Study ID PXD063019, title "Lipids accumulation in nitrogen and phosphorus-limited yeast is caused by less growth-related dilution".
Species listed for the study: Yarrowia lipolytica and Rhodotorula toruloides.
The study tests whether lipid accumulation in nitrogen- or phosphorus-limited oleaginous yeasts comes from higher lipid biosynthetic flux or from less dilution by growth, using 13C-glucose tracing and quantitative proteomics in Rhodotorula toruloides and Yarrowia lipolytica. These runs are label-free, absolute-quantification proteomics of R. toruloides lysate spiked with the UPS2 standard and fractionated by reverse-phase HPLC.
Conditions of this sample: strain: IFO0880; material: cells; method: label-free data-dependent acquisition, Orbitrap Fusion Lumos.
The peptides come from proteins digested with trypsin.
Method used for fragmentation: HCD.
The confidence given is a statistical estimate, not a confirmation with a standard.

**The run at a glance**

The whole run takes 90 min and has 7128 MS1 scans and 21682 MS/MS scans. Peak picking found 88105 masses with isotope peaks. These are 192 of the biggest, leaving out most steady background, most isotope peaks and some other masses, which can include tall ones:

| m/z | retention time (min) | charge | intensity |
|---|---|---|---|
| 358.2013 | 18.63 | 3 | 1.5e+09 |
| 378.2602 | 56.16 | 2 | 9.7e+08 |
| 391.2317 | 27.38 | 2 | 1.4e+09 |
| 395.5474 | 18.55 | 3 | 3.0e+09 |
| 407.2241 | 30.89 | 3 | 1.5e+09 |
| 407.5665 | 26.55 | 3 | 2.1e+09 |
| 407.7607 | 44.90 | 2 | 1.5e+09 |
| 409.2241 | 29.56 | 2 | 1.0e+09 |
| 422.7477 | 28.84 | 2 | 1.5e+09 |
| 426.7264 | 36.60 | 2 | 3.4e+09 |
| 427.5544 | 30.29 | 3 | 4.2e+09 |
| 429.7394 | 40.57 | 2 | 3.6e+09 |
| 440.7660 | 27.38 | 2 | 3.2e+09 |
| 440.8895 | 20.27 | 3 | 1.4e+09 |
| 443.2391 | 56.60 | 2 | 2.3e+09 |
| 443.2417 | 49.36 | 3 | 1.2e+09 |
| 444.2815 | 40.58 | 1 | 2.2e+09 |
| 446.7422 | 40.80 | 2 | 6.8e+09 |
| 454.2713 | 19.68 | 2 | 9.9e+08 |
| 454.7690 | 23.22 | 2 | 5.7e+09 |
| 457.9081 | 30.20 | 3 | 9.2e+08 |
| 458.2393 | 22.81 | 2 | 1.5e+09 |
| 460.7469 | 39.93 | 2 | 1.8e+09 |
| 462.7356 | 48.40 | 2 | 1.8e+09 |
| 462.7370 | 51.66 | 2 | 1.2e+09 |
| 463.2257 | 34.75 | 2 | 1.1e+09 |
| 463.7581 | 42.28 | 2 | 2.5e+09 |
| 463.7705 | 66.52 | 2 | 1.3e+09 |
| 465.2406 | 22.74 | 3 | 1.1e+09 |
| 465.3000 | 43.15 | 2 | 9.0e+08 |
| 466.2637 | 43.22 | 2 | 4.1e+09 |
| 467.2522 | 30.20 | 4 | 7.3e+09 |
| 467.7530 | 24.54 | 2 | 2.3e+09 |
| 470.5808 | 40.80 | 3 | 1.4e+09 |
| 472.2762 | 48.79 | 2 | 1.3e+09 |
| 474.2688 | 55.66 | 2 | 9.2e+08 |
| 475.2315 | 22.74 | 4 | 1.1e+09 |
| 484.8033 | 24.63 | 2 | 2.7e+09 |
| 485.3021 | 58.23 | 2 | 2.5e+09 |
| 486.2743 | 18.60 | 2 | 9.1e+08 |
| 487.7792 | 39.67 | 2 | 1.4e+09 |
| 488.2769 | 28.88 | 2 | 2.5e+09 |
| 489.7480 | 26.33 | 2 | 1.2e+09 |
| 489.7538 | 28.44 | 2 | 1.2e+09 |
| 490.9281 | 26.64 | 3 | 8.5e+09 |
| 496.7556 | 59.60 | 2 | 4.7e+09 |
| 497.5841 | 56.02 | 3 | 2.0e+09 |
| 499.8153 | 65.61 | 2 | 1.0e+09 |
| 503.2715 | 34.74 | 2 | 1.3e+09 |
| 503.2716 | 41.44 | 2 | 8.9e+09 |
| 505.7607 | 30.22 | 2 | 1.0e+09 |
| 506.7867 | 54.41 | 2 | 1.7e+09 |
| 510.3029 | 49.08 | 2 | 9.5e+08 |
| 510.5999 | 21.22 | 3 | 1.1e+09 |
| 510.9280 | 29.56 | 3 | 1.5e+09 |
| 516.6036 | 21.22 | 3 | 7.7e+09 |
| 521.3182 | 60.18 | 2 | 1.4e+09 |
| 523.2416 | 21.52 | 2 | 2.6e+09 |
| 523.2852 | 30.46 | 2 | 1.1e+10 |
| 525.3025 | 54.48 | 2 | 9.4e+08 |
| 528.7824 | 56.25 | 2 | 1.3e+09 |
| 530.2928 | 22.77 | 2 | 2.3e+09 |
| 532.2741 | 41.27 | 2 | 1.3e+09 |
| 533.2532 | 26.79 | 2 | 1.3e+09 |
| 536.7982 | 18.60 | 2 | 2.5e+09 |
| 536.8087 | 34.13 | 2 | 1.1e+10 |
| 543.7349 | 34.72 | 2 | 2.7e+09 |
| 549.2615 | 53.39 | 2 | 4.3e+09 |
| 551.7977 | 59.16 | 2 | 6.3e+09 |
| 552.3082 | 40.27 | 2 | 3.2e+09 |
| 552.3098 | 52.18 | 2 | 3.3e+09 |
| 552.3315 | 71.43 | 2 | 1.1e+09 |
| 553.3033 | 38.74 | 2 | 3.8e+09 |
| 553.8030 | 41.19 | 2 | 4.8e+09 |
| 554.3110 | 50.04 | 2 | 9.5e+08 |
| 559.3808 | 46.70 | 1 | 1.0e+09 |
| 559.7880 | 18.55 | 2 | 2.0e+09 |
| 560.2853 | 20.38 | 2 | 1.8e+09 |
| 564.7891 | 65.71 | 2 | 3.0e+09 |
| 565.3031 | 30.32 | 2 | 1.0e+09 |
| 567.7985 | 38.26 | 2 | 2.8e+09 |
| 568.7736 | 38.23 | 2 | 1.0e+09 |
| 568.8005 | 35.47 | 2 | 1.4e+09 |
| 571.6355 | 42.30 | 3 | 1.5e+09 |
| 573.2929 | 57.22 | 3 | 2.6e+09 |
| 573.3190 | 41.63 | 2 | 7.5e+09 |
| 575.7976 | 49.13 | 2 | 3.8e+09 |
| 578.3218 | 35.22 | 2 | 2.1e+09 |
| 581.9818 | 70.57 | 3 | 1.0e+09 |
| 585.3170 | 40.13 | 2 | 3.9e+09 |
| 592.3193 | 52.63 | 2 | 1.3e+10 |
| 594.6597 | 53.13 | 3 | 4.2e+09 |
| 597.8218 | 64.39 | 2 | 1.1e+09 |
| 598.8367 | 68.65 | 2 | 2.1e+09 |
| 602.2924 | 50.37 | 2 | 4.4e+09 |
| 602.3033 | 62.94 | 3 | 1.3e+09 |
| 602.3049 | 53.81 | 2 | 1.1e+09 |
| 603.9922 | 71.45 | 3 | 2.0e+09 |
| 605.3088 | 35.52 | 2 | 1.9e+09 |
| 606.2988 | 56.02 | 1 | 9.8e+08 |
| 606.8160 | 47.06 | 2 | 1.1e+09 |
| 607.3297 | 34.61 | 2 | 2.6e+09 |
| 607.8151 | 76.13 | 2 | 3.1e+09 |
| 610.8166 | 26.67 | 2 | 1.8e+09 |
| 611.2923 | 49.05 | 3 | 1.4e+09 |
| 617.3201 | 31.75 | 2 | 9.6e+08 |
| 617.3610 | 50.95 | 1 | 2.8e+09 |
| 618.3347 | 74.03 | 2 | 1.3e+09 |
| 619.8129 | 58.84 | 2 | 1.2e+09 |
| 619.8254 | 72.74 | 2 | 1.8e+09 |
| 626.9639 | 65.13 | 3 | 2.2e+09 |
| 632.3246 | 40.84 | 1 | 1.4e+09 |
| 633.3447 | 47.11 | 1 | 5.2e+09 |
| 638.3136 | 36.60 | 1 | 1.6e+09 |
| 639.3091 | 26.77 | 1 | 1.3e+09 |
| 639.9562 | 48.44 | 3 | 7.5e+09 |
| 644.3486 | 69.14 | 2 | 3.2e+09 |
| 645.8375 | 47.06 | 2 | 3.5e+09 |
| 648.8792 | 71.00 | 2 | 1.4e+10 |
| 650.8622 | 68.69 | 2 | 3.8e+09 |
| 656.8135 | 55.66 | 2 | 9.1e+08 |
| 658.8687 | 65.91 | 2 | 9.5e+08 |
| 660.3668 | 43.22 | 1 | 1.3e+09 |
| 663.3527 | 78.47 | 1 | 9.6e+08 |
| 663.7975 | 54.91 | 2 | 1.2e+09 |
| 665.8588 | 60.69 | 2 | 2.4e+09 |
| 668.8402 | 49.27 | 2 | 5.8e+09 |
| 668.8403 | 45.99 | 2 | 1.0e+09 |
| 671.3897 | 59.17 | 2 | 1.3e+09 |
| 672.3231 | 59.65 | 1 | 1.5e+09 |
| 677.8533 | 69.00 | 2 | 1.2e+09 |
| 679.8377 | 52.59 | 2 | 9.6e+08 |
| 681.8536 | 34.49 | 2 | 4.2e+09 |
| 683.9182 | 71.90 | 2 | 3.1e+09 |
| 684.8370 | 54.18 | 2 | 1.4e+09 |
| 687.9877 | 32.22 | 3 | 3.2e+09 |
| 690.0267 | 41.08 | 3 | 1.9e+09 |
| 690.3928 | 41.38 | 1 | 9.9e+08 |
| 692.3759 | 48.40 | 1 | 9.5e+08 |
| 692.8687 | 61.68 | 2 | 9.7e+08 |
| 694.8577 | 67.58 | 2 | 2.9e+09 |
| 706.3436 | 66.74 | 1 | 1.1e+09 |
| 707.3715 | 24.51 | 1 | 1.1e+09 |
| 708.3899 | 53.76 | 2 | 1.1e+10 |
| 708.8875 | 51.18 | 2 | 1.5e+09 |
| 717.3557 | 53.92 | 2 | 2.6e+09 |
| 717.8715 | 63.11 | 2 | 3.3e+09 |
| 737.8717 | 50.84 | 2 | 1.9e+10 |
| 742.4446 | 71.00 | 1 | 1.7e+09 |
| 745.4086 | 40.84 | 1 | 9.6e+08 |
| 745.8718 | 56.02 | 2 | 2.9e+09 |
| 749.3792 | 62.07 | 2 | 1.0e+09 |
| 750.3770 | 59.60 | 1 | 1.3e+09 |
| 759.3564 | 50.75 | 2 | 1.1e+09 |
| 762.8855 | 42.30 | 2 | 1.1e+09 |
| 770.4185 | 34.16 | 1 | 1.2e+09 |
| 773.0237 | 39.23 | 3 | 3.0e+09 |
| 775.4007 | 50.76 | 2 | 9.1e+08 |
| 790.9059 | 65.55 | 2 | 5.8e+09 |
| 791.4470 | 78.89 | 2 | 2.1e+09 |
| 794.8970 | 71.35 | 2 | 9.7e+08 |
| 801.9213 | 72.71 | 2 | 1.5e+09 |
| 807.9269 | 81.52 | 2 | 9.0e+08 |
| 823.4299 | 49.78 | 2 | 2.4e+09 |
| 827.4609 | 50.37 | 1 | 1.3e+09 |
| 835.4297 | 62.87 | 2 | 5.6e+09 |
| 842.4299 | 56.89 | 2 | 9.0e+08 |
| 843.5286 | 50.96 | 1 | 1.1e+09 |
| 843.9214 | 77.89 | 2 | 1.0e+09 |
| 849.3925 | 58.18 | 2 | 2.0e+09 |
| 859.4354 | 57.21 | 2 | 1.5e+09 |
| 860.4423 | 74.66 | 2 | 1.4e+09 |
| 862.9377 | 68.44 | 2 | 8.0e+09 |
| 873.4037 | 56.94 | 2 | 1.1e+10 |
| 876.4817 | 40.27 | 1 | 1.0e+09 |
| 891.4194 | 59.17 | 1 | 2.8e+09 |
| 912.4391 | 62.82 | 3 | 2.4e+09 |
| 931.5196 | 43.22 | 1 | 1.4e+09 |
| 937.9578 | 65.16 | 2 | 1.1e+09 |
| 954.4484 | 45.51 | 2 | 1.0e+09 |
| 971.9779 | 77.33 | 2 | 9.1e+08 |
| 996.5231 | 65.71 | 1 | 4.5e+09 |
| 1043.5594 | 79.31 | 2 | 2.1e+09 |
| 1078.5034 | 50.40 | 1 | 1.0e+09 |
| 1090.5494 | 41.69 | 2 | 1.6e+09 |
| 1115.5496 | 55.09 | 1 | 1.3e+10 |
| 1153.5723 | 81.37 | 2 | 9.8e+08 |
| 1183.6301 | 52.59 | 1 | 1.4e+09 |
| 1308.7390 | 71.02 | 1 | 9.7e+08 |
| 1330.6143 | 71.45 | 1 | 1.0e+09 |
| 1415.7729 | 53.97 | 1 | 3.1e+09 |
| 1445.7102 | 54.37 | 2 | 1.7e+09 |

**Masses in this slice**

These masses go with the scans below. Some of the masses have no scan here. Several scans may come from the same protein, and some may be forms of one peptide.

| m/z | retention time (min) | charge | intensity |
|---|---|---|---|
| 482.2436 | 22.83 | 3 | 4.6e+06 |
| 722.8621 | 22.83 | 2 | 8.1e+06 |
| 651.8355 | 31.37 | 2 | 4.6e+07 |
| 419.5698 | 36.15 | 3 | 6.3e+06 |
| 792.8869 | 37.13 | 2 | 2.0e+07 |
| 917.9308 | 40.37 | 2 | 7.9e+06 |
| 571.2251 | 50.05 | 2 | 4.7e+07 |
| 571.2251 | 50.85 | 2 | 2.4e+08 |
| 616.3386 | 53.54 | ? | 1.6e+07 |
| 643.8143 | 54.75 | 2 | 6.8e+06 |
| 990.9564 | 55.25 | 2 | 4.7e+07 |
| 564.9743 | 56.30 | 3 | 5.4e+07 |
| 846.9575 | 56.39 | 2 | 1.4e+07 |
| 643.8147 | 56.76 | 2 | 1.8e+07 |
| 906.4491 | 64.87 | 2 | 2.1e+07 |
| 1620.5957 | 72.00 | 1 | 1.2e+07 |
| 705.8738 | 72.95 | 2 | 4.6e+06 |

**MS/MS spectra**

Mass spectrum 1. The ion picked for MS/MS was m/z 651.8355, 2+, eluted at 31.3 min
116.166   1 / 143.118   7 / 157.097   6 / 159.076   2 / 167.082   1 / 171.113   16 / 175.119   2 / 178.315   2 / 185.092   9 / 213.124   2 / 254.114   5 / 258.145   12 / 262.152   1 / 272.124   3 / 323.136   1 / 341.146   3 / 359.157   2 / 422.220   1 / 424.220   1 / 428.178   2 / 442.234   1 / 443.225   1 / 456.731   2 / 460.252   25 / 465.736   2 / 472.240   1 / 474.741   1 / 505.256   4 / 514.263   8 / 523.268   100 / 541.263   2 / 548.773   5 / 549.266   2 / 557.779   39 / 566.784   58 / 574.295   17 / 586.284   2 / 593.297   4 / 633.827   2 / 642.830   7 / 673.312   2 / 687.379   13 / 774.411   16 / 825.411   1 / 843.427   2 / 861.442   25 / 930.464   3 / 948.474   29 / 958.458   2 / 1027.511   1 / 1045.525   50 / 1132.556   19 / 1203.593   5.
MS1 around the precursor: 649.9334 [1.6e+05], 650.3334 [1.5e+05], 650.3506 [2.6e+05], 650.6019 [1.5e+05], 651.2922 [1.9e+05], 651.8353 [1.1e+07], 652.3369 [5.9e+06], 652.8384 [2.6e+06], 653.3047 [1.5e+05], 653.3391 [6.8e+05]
Hits:
#1 VASPSSSLNPTSR - 99%
Source protein: BY PROTMAP: gi|342320655|gb|EGU12594.1| putative ER organization and biogenesis-related protein [Rhodotorula glutinis ATCC 204091] (FGENESH: predicted gene_1.169, A0A0K3C648)
Fragment annotation: 143.118 (a2), 157.097 (internal SP-28), 159.076 (internal AS), 167.082 (internal SP-18), 171.113 (b2), 175.119 (y1), 185.092 (internal SP), 254.114 (internal SPS-18), 258.145 (b3), 262.152 (y2), 272.124 (internal SPS), 359.157 (internal SPSS), 422.220 (y8-18^2+), 424.220 (b5-18), 442.234 (b5), 443.225 (y4-17), 460.252 (y4), 465.736 (y9-18^2+), 472.240 (internal PSSSL), 474.741 (y9^2+), 514.263 (y10-18^2+), 523.268 (y10^2+), 557.779 (y11-18^2+), 566.784 (y11^2+), 574.295 (y5), 586.284 (internal PSSSLN), 593.297 (y12-18^2+), 642.830 (p-18^2+), 687.379 (y6), 774.411 (y7), 825.411 (b9-18), 843.427 (b9), 861.442 (y8), 930.464 (y9-18), 948.474 (y9), 1027.511 (y10-18), 1045.525 (y10), 1132.556 (y11), 1203.593 (y12)

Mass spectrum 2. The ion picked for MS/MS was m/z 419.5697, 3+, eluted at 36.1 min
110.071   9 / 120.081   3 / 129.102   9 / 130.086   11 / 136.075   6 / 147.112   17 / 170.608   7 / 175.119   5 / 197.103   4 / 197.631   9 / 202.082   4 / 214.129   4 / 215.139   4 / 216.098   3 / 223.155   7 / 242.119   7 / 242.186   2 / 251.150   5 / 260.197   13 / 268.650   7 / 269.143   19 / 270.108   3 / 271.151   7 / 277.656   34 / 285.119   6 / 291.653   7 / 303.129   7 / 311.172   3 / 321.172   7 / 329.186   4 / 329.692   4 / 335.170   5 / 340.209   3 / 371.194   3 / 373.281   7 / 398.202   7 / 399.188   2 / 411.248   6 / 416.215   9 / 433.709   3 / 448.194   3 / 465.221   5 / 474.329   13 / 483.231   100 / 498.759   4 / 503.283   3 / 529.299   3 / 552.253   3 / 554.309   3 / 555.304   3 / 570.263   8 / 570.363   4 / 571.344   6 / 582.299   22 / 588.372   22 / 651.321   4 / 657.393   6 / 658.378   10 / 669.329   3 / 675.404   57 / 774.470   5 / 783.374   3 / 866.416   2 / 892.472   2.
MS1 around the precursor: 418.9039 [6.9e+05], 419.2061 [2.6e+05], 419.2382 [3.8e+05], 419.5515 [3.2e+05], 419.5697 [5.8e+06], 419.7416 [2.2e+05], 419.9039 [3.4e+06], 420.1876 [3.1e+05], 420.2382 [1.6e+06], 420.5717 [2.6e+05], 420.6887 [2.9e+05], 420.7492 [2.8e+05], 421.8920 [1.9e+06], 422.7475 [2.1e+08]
Hits:
#1 GRGPDVSNTLIK - 99%
Source protein: BY PROTMAP: gi|342319657|gb|EGU11604.1| Asparagine synthase [Rhodotorula glutinis ATCC 204091] (FGENESH: predicted gene_6.255, A0A0K3CFX4)
Fragment annotation: 129.102 (y1-18), 130.086 (y1-17), 147.112 (y1), 197.103 (b2-17), 202.082 (internal SN), 214.129 (b2), 215.139 (internal TL), 216.098 (internal NT), 242.119 (b5^2+), 242.186 (y2-18), 260.197 (y2), 270.108 (internal GPD), 271.151 (b3), 285.119 (internal SNT-18), 291.653 (b6^2+), 303.129 (internal SNT), 329.692 (y6-17^2+), 335.170 (b7^2+), 373.281 (y3), 399.188 (internal PDVS), 416.215 (internal SNTL), 433.709 (b9-18^2+), 465.221 (b5-18), 474.329 (y4), 483.231 (b5), 570.363 (y5-18), 571.344 (y5-17), 582.299 (b6), 588.372 (y5), 651.321 (b7-18), 657.393 (y6-18), 658.378 (y6-17), 669.329 (b7), 675.404 (y6), 774.470 (y7), 783.374 (b8), 866.416 (b9-18)

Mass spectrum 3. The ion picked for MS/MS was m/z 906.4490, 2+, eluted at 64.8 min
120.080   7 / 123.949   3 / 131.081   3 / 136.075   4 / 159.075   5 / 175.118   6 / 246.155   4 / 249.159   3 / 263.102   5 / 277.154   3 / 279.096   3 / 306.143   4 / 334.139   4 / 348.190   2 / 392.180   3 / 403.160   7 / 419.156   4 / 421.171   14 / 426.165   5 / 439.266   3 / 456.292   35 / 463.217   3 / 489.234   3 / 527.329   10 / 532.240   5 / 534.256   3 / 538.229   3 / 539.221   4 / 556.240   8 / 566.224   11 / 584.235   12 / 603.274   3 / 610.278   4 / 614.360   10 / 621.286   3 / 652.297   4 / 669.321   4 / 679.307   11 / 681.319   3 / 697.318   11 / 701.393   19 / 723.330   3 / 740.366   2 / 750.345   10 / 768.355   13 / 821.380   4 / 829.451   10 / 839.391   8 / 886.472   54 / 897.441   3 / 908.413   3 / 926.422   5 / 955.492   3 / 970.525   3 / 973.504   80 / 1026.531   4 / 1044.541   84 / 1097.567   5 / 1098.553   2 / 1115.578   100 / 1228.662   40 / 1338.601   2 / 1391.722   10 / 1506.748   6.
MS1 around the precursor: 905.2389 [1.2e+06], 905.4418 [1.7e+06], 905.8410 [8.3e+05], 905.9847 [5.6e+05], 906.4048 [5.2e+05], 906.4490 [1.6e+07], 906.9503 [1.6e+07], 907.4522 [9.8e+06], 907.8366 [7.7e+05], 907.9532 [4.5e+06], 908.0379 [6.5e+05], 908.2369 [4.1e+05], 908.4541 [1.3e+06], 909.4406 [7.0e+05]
Hits:
#1 SAFDYLAASGQSSAPLAR - 99%
Source protein: BY PROTMAP: gi|342320655|gb|EGU12594.1| putative ER organization and biogenesis-related protein [Rhodotorula glutinis ATCC 204091] (FGENESH: predicted gene_1.169, A0A0K3C648)
Fragment annotation: 120.080 (imm. F), 131.081 (a2), 136.075 (imm. Y), 159.075 (b2), 175.118 (y1), 246.155 (y2), 249.159 (internal YL-28), 263.102 (internal FD), 277.154 (internal YL), 279.096 (internal DY), 306.143 (b3), 334.139 (internal AFD), 348.190 (internal YLA), 392.180 (internal DYL), 403.160 (b4-18), 421.171 (b4), 426.165 (internal FDY), 439.266 (y4-17), 456.292 (y4), 463.217 (internal DYLA), 527.329 (y5), 556.240 (a5), 566.224 (b5-18), 584.235 (b5), 614.360 (y6), 669.321 (a6), 679.307 (b6-18), 697.318 (b6), 701.393 (y7), 750.345 (b7-18), 768.355 (b7), 821.380 (b8-18), 829.451 (y8), 839.391 (b8), 886.472 (y9), 897.441 (p-18^2+), 908.413 (b9-18), 926.422 (b9), 955.492 (y10-18), 973.504 (y10), 1026.531 (y11-18), 1044.541 (y11), 1097.567 (y12-18), 1098.553 (y12-17), 1115.578 (y12), 1228.662 (y13), 1338.601 (b14-18), 1391.722 (y14), 1506.748 (y15)

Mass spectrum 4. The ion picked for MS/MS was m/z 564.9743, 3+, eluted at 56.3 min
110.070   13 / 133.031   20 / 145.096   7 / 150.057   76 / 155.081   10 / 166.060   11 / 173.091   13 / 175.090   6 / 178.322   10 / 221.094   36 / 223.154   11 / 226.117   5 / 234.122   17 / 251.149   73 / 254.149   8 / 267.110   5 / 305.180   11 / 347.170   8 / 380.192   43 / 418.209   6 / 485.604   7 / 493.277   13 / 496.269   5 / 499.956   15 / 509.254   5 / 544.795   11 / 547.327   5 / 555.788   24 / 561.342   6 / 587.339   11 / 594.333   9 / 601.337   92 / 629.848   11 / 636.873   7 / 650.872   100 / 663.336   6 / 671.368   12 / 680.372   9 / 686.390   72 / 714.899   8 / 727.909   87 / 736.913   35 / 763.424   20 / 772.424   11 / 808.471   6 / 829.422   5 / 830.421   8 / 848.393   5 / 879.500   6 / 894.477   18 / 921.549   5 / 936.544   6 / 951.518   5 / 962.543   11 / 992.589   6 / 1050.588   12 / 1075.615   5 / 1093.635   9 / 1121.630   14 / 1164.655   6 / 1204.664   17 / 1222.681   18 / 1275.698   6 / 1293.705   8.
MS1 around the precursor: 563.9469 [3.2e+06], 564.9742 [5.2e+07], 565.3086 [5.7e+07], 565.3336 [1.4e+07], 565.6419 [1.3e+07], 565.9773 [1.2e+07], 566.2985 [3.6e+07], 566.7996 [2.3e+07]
Hits:
#1 LHELSTGRPPLVATAM - 99%
Source protein: proteasome endopeptidase complex (AAT19DRAFT_16728, A0A2T0A456)
Fragment annotation: 110.070 (imm. H), 145.096 (internal AT-28), 150.057 (y1), 155.081 (internal AT-18), 173.091 (internal AT), 221.094 (y2), 223.154 (a2), 251.149 (b2), 267.110 (internal HE), 380.192 (b3), 493.277 (b4), 496.269 (b9^2+), 544.795 (b10^2+), 601.337 (b11^2+), 650.872 (b12^2+), 686.390 (b13^2+), 727.909 (b14-18^2+), 736.913 (b14^2+), 763.424 (b15-18^2+), 894.477 (b8)

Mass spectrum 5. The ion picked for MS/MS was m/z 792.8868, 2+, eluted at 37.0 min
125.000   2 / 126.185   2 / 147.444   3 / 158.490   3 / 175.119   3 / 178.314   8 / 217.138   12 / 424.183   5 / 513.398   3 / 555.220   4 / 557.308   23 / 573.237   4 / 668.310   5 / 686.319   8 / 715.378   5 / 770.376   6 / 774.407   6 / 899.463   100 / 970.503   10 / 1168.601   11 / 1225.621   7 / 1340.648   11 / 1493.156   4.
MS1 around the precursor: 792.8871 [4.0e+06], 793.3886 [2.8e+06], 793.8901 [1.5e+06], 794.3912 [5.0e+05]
Hits:
#1 MIDGPTAPSSAPPTSR - 99%
Source protein: BY PROTMAP: gi|342320655|gb|EGU12594.1| putative ER organization and biogenesis-related protein [Rhodotorula glutinis ATCC 204091] (FGENESH: predicted gene_1.169, A0A0K3C648)
Fragment annotation: 175.119 (y1), 217.138 (a2), 557.308 (y5), 668.310 (b7-18), 686.319 (b7), 715.378 (y7), 899.463 (y9), 970.503 (y10), 1168.601 (y12), 1225.621 (y13), 1340.648 (y14)

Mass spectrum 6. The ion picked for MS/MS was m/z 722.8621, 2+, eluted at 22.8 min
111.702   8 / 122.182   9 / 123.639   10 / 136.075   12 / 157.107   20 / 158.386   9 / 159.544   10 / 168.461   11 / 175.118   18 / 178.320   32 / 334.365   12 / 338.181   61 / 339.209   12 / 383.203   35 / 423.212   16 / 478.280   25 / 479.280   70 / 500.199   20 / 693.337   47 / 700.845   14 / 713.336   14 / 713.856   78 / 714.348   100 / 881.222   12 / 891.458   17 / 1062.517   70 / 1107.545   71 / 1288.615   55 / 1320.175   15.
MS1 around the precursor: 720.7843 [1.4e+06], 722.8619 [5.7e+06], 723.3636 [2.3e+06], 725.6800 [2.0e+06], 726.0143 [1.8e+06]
Hits:
#1 RPEPAAPATSEYR - 90%
Source protein: BY PROTMAP: gi|342320655|gb|EGU12594.1| putative ER organization and biogenesis-related protein [Rhodotorula glutinis ATCC 204091] (FGENESH: predicted gene_1.169, A0A0K3C648)
Fragment annotation: 136.075 (imm. Y), 157.107 (y1-18), 175.118 (y1), 338.181 (y2), 383.203 (b3), 713.856 (p-18^2+), 714.348 (p-17^2+), 891.458 (b9), 1062.517 (y10), 1107.545 (b11), 1288.615 (y12)

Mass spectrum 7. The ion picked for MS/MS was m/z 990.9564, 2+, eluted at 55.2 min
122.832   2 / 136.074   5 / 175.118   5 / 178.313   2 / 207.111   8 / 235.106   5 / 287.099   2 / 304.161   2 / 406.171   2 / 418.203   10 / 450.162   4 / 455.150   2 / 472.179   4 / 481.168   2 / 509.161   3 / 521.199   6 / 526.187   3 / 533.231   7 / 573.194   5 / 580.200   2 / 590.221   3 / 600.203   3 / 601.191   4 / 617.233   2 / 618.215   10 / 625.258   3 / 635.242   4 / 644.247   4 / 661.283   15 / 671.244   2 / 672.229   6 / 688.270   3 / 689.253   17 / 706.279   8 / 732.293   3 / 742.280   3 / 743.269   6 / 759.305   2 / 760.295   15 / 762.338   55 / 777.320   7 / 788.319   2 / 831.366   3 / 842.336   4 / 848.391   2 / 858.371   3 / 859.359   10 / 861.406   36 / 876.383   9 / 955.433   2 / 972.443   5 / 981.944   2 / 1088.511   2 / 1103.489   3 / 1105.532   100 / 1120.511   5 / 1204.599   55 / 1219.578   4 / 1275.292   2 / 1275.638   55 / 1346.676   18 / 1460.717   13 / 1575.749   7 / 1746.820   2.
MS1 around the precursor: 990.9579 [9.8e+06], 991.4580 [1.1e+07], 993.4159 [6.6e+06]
Hits:
#1 AYGNDNAAVLMVTQDNER - 99%
Source protein: Glutathione synthetase (AAT19DRAFT_9929, A0A2T0A1D6)
Fragment annotation: 136.074 (imm. Y), 175.118 (y1), 207.111 (a2), 235.106 (b2), 287.099 (internal GND), 304.161 (y2), 406.171 (b4), 418.203 (y3), 450.162 (internal YGND), 521.199 (b5), 533.231 (y4), 617.233 (b6-18), 618.215 (b6-17), 635.242 (b6), 661.283 (y5), 688.270 (b7-18), 689.253 (b7-17), 706.279 (b7), 759.305 (b8-18), 760.295 (b8-17), 762.338 (y6), 777.320 (b8), 848.391 (a9), 858.371 (b9-18), 859.359 (b9-17), 861.406 (y7), 876.383 (b9), 955.433 (y17^2+), 972.443 (b10-17), 981.944 (p-18^2+), 1088.511 (y9-17), 1103.489 (b11-17), 1105.532 (y9), 1120.511 (b11), 1204.599 (y10), 1219.578 (b12), 1275.638 (y11), 1346.676 (y12), 1460.717 (y13), 1575.749 (y14), 1746.820 (y16)

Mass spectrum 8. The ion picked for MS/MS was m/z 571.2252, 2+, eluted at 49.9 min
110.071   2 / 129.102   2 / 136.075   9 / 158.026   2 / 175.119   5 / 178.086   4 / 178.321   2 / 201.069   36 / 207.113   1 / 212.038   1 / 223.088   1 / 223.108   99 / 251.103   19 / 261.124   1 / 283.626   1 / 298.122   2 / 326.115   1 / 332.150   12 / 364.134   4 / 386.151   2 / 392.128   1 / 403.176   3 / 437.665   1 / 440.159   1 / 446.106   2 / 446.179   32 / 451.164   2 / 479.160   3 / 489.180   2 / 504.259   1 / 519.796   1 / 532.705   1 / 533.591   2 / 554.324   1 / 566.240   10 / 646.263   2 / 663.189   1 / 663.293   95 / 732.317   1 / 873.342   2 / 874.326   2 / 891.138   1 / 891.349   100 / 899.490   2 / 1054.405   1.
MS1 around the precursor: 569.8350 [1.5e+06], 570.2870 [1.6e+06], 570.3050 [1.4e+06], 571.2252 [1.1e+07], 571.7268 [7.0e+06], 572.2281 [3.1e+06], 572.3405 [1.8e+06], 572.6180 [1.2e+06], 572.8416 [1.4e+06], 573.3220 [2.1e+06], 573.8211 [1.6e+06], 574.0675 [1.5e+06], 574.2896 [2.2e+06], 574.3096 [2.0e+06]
Hits:
#1 SYC[Nethylmaleimide]PYC[Nethylmaleimide]R - 99%
Source protein: glutathione peroxidase (RHTO0S_05e01244g, A0A061ARW1)
Fragment annotation: 136.075 (imm. Y), 175.119 (y1), 223.108 (a2), 251.103 (b2), 261.124 (internal PY), 298.122 (internal C[Nethylmaleimide]P-28), 326.115 (internal C[Nethylmaleimide]P), 332.150 (y4^2+), 364.134 (internal YC[Nethylmaleimide]-28), 386.151 (y2-17), 392.128 (internal YC[Nethylmaleimide]), 403.176 (y2), 437.665 (y5-17^2+), 446.179 (y5^2+), 451.164 (a3), 479.160 (b3), 489.180 (internal YC[Nethylmaleimide]P), 566.240 (y3), 646.263 (y4-17), 663.293 (y4), 874.326 (y5-17), 891.349 (y5), 1054.405 (y6)

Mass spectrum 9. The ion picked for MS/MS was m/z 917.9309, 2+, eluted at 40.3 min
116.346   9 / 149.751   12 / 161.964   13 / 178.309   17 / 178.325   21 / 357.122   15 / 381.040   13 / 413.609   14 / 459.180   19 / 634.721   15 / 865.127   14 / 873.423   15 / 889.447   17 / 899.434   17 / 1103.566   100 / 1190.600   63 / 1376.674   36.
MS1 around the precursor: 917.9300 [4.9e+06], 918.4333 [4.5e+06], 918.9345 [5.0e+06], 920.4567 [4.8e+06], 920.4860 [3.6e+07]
Hits:
#1 ASDNAWSPAGTATASAAASK - 60%
Source protein: BY PROTMAP: gi|472584387|gb|EMS21981.1| transcription regulator [Rhodosporidium toruloides NP11] gi|647395276|emb|CDR36569.1| RHTO0S02e03906g1_1 [Rhodosporidium toruloides] (FGENESH: predicted gene_8.386, A0A0K3CJG5), if the peptide is right
Fragment annotation: 459.180 (b5), 873.423 (y19-18^2+), 1103.566 (y13), 1190.600 (y14), 1376.674 (y15)

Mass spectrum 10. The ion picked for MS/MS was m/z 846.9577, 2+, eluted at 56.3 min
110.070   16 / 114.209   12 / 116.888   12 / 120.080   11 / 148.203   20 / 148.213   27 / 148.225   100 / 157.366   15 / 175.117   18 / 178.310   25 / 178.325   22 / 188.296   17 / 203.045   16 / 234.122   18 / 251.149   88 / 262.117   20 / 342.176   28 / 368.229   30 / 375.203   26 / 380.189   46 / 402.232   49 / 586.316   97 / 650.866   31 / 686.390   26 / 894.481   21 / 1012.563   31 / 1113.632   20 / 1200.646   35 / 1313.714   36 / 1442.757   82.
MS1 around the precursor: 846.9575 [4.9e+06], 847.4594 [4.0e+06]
The same neutral mass as scan 4, at another charge and at about the same time. Shared peaks include that scan's b2, b3, b8, b12^2+ and b13^2+.
Hits:
#1 LHELSTGRPPLVATAM - 90%
Source protein: proteasome endopeptidase complex (AAT19DRAFT_16728, A0A2T0A456)
Fragment annotation: 110.070 (imm. H), 251.149 (b2), 380.189 (b3), 650.866 (b12^2+), 686.390 (b13^2+), 894.481 (b8), 1012.563 (y10), 1200.646 (y12), 1313.714 (y13), 1442.757 (y14)

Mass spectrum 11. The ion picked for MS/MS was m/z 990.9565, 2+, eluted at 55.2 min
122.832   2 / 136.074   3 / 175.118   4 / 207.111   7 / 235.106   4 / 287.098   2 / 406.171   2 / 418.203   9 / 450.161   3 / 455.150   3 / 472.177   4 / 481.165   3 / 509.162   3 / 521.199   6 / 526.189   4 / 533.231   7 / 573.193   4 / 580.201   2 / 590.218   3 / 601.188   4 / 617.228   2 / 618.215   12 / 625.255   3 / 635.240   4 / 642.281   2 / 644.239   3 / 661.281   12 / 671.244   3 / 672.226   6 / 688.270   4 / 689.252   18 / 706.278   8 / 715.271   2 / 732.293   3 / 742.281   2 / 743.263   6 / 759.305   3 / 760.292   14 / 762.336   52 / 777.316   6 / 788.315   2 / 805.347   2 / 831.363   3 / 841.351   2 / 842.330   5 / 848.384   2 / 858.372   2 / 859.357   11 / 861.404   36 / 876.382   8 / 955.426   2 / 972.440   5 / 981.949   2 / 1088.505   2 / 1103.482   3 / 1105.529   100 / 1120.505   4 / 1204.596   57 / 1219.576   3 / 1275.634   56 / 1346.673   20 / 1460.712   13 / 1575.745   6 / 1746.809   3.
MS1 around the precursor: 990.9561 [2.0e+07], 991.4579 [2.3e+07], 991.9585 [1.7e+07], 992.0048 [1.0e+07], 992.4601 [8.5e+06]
The same precursor as scan 7 and at about the same time. Shared peaks include that scan's y7, y9, y10, y11, y12, y13, y14 and y16.
Hits:
#1 AYGNDNAAVLMVTQDNER - 99%
Source protein: Glutathione synthetase (AAT19DRAFT_9929, A0A2T0A1D6)
Fragment annotation: 136.074 (imm. Y), 175.118 (y1), 207.111 (a2), 235.106 (b2), 287.098 (internal GND), 406.171 (b4), 418.203 (y3), 450.161 (internal YGND), 521.199 (b5), 533.231 (y4), 617.228 (b6-18), 618.215 (b6-17), 635.240 (b6), 688.270 (b7-18), 689.252 (b7-17), 706.278 (b7), 759.305 (b8-18), 760.292 (b8-17), 762.336 (y6), 777.316 (b8), 848.384 (a9), 858.372 (b9-18), 859.357 (b9-17), 861.404 (y7), 876.382 (b9), 972.440 (b10-17), 981.949 (p-18^2+), 1088.505 (y9-17), 1103.482 (b11-17), 1105.529 (y9), 1120.505 (b11), 1204.596 (y10), 1219.576 (b12), 1275.634 (y11), 1346.673 (y12), 1460.712 (y13), 1575.745 (y14), 1746.809 (y16)

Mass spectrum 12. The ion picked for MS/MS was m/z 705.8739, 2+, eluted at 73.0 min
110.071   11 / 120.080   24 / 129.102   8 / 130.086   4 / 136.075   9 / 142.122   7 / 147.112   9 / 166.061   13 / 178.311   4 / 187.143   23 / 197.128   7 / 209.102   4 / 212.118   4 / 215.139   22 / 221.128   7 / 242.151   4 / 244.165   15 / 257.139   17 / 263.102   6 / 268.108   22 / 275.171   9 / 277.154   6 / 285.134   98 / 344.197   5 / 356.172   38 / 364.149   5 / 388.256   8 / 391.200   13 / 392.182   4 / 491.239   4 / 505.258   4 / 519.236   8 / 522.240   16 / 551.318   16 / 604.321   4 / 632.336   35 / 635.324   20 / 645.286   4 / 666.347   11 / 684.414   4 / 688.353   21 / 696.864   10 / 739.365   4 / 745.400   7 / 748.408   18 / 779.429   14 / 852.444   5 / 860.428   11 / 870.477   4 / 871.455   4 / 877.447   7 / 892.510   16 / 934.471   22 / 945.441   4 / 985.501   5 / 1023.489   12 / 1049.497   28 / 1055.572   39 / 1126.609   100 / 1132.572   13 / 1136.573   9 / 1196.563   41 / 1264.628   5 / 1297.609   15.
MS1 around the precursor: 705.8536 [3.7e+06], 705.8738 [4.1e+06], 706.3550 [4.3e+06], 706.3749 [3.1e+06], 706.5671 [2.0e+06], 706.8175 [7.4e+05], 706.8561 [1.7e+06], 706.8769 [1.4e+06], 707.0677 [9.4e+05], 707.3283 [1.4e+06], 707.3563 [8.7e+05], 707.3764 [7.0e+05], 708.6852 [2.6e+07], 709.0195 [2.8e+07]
Hits:
#1 FHAYLLDYLQK - 99%
Source protein: BY PROTMAP: gi|472584387|gb|EMS21981.1| transcription regulator [Rhodosporidium toruloides NP11] gi|647395276|emb|CDR36569.1| RHTO0S02e03906g1_1 [Rhodosporidium toruloides] (FGENESH: predicted gene_8.386, A0A0K3CJG5)
Fragment annotation: 110.071 (imm. H), 120.080 (imm. F), 129.102 (y1-18), 130.086 (y1-17), 136.075 (imm. Y), 147.112 (y1), 209.102 (internal HA), 242.151 (internal LQ), 257.139 (a2), 275.171 (y2), 277.154 (internal YL), 285.134 (b2), 356.172 (b3), 388.256 (y3), 392.182 (internal LDY), 491.239 (a4), 519.236 (b4), 551.318 (y4), 632.336 (y10^2+), 666.347 (y5), 696.864 (p-18^2+), 745.400 (b6), 779.429 (y6), 860.428 (b7), 892.510 (y7), 1023.489 (b8), 1055.572 (y8), 1126.609 (y9), 1136.573 (b9), 1264.628 (b10)
Further peaks fit a co-eluting peptide: ITFDGELLMM[Oxidation]PK (2+), giving 215.139 (b2), 244.165 (y2), 391.200 (y3), 522.240 (y4), 635.324 (y5), 748.408 (y6), 877.447 (y7), 934.471 (y8), 1049.497 (y9), 1196.563 (y10), 1297.609 (y11)

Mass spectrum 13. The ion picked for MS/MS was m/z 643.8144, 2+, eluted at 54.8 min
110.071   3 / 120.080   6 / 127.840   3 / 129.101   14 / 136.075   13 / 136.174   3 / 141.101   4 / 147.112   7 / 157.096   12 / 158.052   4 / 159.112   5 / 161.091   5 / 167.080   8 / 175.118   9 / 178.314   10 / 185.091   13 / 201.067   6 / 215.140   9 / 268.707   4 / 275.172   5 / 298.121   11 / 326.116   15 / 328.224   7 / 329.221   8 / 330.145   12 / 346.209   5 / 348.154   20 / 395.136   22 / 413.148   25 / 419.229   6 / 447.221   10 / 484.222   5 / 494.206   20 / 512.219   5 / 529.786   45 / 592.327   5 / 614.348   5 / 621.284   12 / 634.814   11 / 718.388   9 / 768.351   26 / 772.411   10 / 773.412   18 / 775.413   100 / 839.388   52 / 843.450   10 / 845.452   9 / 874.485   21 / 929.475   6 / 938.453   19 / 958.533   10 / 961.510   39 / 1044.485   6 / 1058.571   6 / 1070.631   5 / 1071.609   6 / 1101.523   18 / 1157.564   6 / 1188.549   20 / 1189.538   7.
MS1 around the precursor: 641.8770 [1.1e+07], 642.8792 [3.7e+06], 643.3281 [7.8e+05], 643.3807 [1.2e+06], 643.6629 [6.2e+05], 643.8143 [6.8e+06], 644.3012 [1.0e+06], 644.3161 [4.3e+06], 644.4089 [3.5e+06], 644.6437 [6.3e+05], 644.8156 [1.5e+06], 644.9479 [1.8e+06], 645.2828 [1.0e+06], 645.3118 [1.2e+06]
Hits:
#1 C[Nethylmaleimide]PSVGMQLAGAK - 99%
Source protein: Glutathione synthetase (AAT19DRAFT_9929, A0A2T0A1D6)
Fragment annotation: 129.101 (y1-18), 147.112 (y1), 157.096 (internal VG), 167.080 (internal PS-18), 185.091 (internal PS), 201.067 (a1), 275.172 (y3), 298.121 (a2), 326.116 (b2), 346.209 (y4), 395.136 (b3-18), 413.148 (b3), 484.222 (a4), 494.206 (b4-18), 512.219 (b4), 529.786 (y11^2+), 634.814 (p-18^2+), 718.388 (y7), 775.413 (y8), 874.485 (y9), 961.510 (y10), 1058.571 (y11)

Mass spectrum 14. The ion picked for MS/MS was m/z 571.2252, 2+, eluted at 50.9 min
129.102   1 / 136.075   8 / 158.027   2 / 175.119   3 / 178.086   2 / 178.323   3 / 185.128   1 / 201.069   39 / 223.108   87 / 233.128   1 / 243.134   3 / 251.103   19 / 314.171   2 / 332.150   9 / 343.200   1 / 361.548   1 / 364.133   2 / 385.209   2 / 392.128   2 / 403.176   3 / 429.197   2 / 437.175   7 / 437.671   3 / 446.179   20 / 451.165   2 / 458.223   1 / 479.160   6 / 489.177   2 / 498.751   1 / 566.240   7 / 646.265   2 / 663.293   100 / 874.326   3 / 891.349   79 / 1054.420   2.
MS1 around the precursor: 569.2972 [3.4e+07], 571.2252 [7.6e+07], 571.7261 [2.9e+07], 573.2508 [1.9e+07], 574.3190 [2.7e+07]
Same precursor as scan 8. The peaks in common include scan 8's y1, y2, y3, y4, y4^2+, y5, y5^2+ and y6.
Hits:
#1 SYC[Nethylmaleimide]PYC[Nethylmaleimide]R - 99%
Source protein: glutathione peroxidase (RHTO0S_05e01244g, A0A061ARW1)
Fragment annotation: 136.075 (imm. Y), 175.119 (y1), 223.108 (a2), 251.103 (b2), 332.150 (y4^2+), 364.133 (internal YC[Nethylmaleimide]-28), 392.128 (internal YC[Nethylmaleimide]), 403.176 (y2), 446.179 (y5^2+), 451.165 (a3), 479.160 (b3), 566.240 (y3), 646.265 (y4-17), 663.293 (y4), 874.326 (y5-17), 891.349 (y5), 1054.420 (y6)

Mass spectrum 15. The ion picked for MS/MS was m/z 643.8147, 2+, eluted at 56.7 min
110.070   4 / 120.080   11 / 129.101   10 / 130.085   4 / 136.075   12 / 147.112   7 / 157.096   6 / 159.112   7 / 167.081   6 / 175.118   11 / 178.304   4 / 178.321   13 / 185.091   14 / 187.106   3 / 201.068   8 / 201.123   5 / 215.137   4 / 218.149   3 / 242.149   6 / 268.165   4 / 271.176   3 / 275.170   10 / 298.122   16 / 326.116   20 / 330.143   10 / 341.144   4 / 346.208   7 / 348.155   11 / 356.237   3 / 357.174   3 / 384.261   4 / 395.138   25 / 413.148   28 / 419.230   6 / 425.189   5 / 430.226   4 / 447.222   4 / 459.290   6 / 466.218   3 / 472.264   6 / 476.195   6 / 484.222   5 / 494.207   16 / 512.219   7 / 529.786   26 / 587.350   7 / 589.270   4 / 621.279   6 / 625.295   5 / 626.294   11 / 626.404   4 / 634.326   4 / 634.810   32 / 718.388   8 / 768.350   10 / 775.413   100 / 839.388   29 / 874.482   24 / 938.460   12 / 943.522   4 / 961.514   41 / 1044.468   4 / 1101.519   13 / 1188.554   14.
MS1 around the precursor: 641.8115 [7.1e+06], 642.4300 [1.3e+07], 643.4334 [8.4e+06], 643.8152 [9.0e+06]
Same precursor as scan 13, but 2 min later. Recurring here: scan 13's y1, y3, y4, y7, y8, y9, y10 and y11^2+.
Hits:
#1 C[Nethylmaleimide]PSVGMQLAGAK - 99%
Source protein: Glutathione synthetase (AAT19DRAFT_9929, A0A2T0A1D6)
Fragment annotation: 129.101 (y1-18), 130.085 (y1-17), 147.112 (y1), 157.096 (internal VG), 159.112 (internal SV-28), 167.081 (internal PS-18), 185.091 (internal PS), 187.106 (internal SV), 201.068 (a1), 201.123 (y2-17), 218.149 (y2), 242.149 (internal QL), 275.170 (y3), 298.122 (a2), 326.116 (b2), 346.208 (y4), 395.138 (b3-18), 413.148 (b3), 459.290 (y5), 484.222 (a4), 494.207 (b4-18), 512.219 (b4), 529.786 (y11^2+), 587.350 (y6), 634.810 (p-18^2+), 718.388 (y7), 775.413 (y8), 874.482 (y9), 961.514 (y10)

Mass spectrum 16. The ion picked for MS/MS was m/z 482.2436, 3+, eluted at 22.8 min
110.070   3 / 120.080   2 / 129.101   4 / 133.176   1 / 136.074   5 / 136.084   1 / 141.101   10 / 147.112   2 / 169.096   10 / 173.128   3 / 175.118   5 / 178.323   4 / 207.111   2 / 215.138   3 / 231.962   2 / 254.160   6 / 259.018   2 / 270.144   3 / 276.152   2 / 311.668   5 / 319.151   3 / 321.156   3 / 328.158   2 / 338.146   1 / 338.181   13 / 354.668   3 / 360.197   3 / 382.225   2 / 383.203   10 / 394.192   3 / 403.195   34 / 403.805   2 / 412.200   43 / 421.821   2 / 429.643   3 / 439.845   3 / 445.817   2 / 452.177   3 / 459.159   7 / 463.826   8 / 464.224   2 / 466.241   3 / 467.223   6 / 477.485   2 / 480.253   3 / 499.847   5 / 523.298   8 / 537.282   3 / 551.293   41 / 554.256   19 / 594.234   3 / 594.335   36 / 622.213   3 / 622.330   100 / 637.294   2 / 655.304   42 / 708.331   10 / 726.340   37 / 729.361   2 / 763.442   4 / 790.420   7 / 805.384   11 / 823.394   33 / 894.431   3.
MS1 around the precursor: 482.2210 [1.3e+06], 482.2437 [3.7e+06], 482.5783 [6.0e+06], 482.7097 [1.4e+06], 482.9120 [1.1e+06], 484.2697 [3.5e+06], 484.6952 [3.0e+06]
The same neutral mass as scan 6, in a different charge state and at about the same time. Shared peaks include that scan's b3, y1 and y2.
Hits:
#1 RPEPAAPATSEYR - 99%
Source protein: BY PROTMAP: gi|342320655|gb|EGU12594.1| putative ER organization and biogenesis-related protein [Rhodotorula glutinis ATCC 204091] (FGENESH: predicted gene_1.169, A0A0K3C648)
Fragment annotation: 136.074 (imm. Y), 141.101 (internal PA-28), 169.096 (internal PA), 175.118 (y1), 254.160 (b2), 270.144 (internal PAT), 276.152 (b5^2+), 311.668 (b6^2+), 319.151 (y5-18^2+), 321.156 (y2-17), 328.158 (y5^2+), 338.181 (y2), 354.668 (y6-18^2+), 360.197 (b7^2+), 383.203 (b3), 403.195 (y7-18^2+), 412.200 (y7^2+), 467.223 (y3), 480.253 (b4), 523.298 (a5), 551.293 (b5), 554.256 (y4), 594.335 (a6), 622.330 (b6), 637.294 (y5-18), 655.304 (y5), 708.331 (y6-18), 726.340 (y6), 790.420 (b8), 805.384 (y7-18), 823.394 (y7), 894.431 (y8)

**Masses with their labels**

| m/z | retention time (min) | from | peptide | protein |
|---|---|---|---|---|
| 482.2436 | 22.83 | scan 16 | RPEPAAPATSEYR | BY PROTMAP: gi|342320655|gb|EGU12594.1| putative ER organization and biogenesis-related protein [Rhodotorula glutinis ATCC 204091] (A0A0K3C648) |
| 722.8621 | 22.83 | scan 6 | RPEPAAPATSEYR | BY PROTMAP: gi|342320655|gb|EGU12594.1| putative ER organization and biogenesis-related protein [Rhodotorula glutinis ATCC 204091] (A0A0K3C648) |
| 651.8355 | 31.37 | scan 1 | VASPSSSLNPTSR | BY PROTMAP: gi|342320655|gb|EGU12594.1| putative ER organization and biogenesis-related protein [Rhodotorula glutinis ATCC 204091] (A0A0K3C648) |
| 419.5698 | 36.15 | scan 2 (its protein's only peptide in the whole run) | GRGPDVSNTLIK | BY PROTMAP: gi|342319657|gb|EGU11604.1| Asparagine synthase [Rhodotorula glutinis ATCC 204091] (A0A0K3CFX4) (rests on one peptide) |
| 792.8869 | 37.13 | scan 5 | MIDGPTAPSSAPPTSR | BY PROTMAP: gi|342320655|gb|EGU12594.1| putative ER organization and biogenesis-related protein [Rhodotorula glutinis ATCC 204091] (A0A0K3C648) |
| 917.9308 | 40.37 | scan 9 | ASDNAWSPAGTATASAAASK (uncertain) | BY PROTMAP: gi|472584387|gb|EMS21981.1| transcription regulator [Rhodosporidium toruloides NP11] gi|647395276|emb|CDR36569.1| RHTO0S02e03906g1_1 [Rhodosporidium toruloides] (A0A0K3CJG5), if the peptide is right |
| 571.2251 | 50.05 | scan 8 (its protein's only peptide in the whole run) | SYC[Nethylmaleimide]PYC[Nethylmaleimide]R | glutathione peroxidase (A0A061ARW1) (rests on one peptide) |
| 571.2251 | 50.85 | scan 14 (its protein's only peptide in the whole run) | SYC[Nethylmaleimide]PYC[Nethylmaleimide]R | glutathione peroxidase (A0A061ARW1) (rests on one peptide) |
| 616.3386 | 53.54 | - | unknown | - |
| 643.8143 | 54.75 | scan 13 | C[Nethylmaleimide]PSVGMQLAGAK | Glutathione synthetase (A0A2T0A1D6) |
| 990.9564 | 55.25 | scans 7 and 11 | AYGNDNAAVLMVTQDNER | Glutathione synthetase (A0A2T0A1D6) |
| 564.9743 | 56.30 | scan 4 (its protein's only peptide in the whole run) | LHELSTGRPPLVATAM | proteasome endopeptidase complex (A0A2T0A456) (rests on one peptide) |
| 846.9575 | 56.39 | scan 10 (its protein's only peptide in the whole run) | LHELSTGRPPLVATAM | proteasome endopeptidase complex (A0A2T0A456) (rests on one peptide) |
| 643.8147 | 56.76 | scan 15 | C[Nethylmaleimide]PSVGMQLAGAK | Glutathione synthetase (A0A2T0A1D6) |
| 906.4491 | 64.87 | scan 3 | SAFDYLAASGQSSAPLAR | BY PROTMAP: gi|342320655|gb|EGU12594.1| putative ER organization and biogenesis-related protein [Rhodotorula glutinis ATCC 204091] (A0A0K3C648) |
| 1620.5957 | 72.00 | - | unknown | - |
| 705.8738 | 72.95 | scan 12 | FHAYLLDYLQK | BY PROTMAP: gi|472584387|gb|EMS21981.1| transcription regulator [Rhodosporidium toruloides NP11] gi|647395276|emb|CDR36569.1| RHTO0S02e03906g1_1 [Rhodosporidium toruloides] (A0A0K3CJG5) |

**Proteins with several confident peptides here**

- Scans 1, 3, 5, 6 and 16: 4 peptides of BY PROTMAP: gi|342320655|gb|EGU12594.1| putative ER organization and biogenesis-related protein [Rhodotorula glutinis ATCC 204091] (FGENESH: predicted gene_1.169, A0A0K3C648). These scans cover residues 34-51, 147-159, 540-552 and 787-802 of its 941 residues.
- Scans 7, 11, 13 and 15: 2 peptides of Glutathione synthetase (AAT19DRAFT_9929, A0A2T0A1D6). These scans cover residues 204-221 and 313-324 of its 527 residues.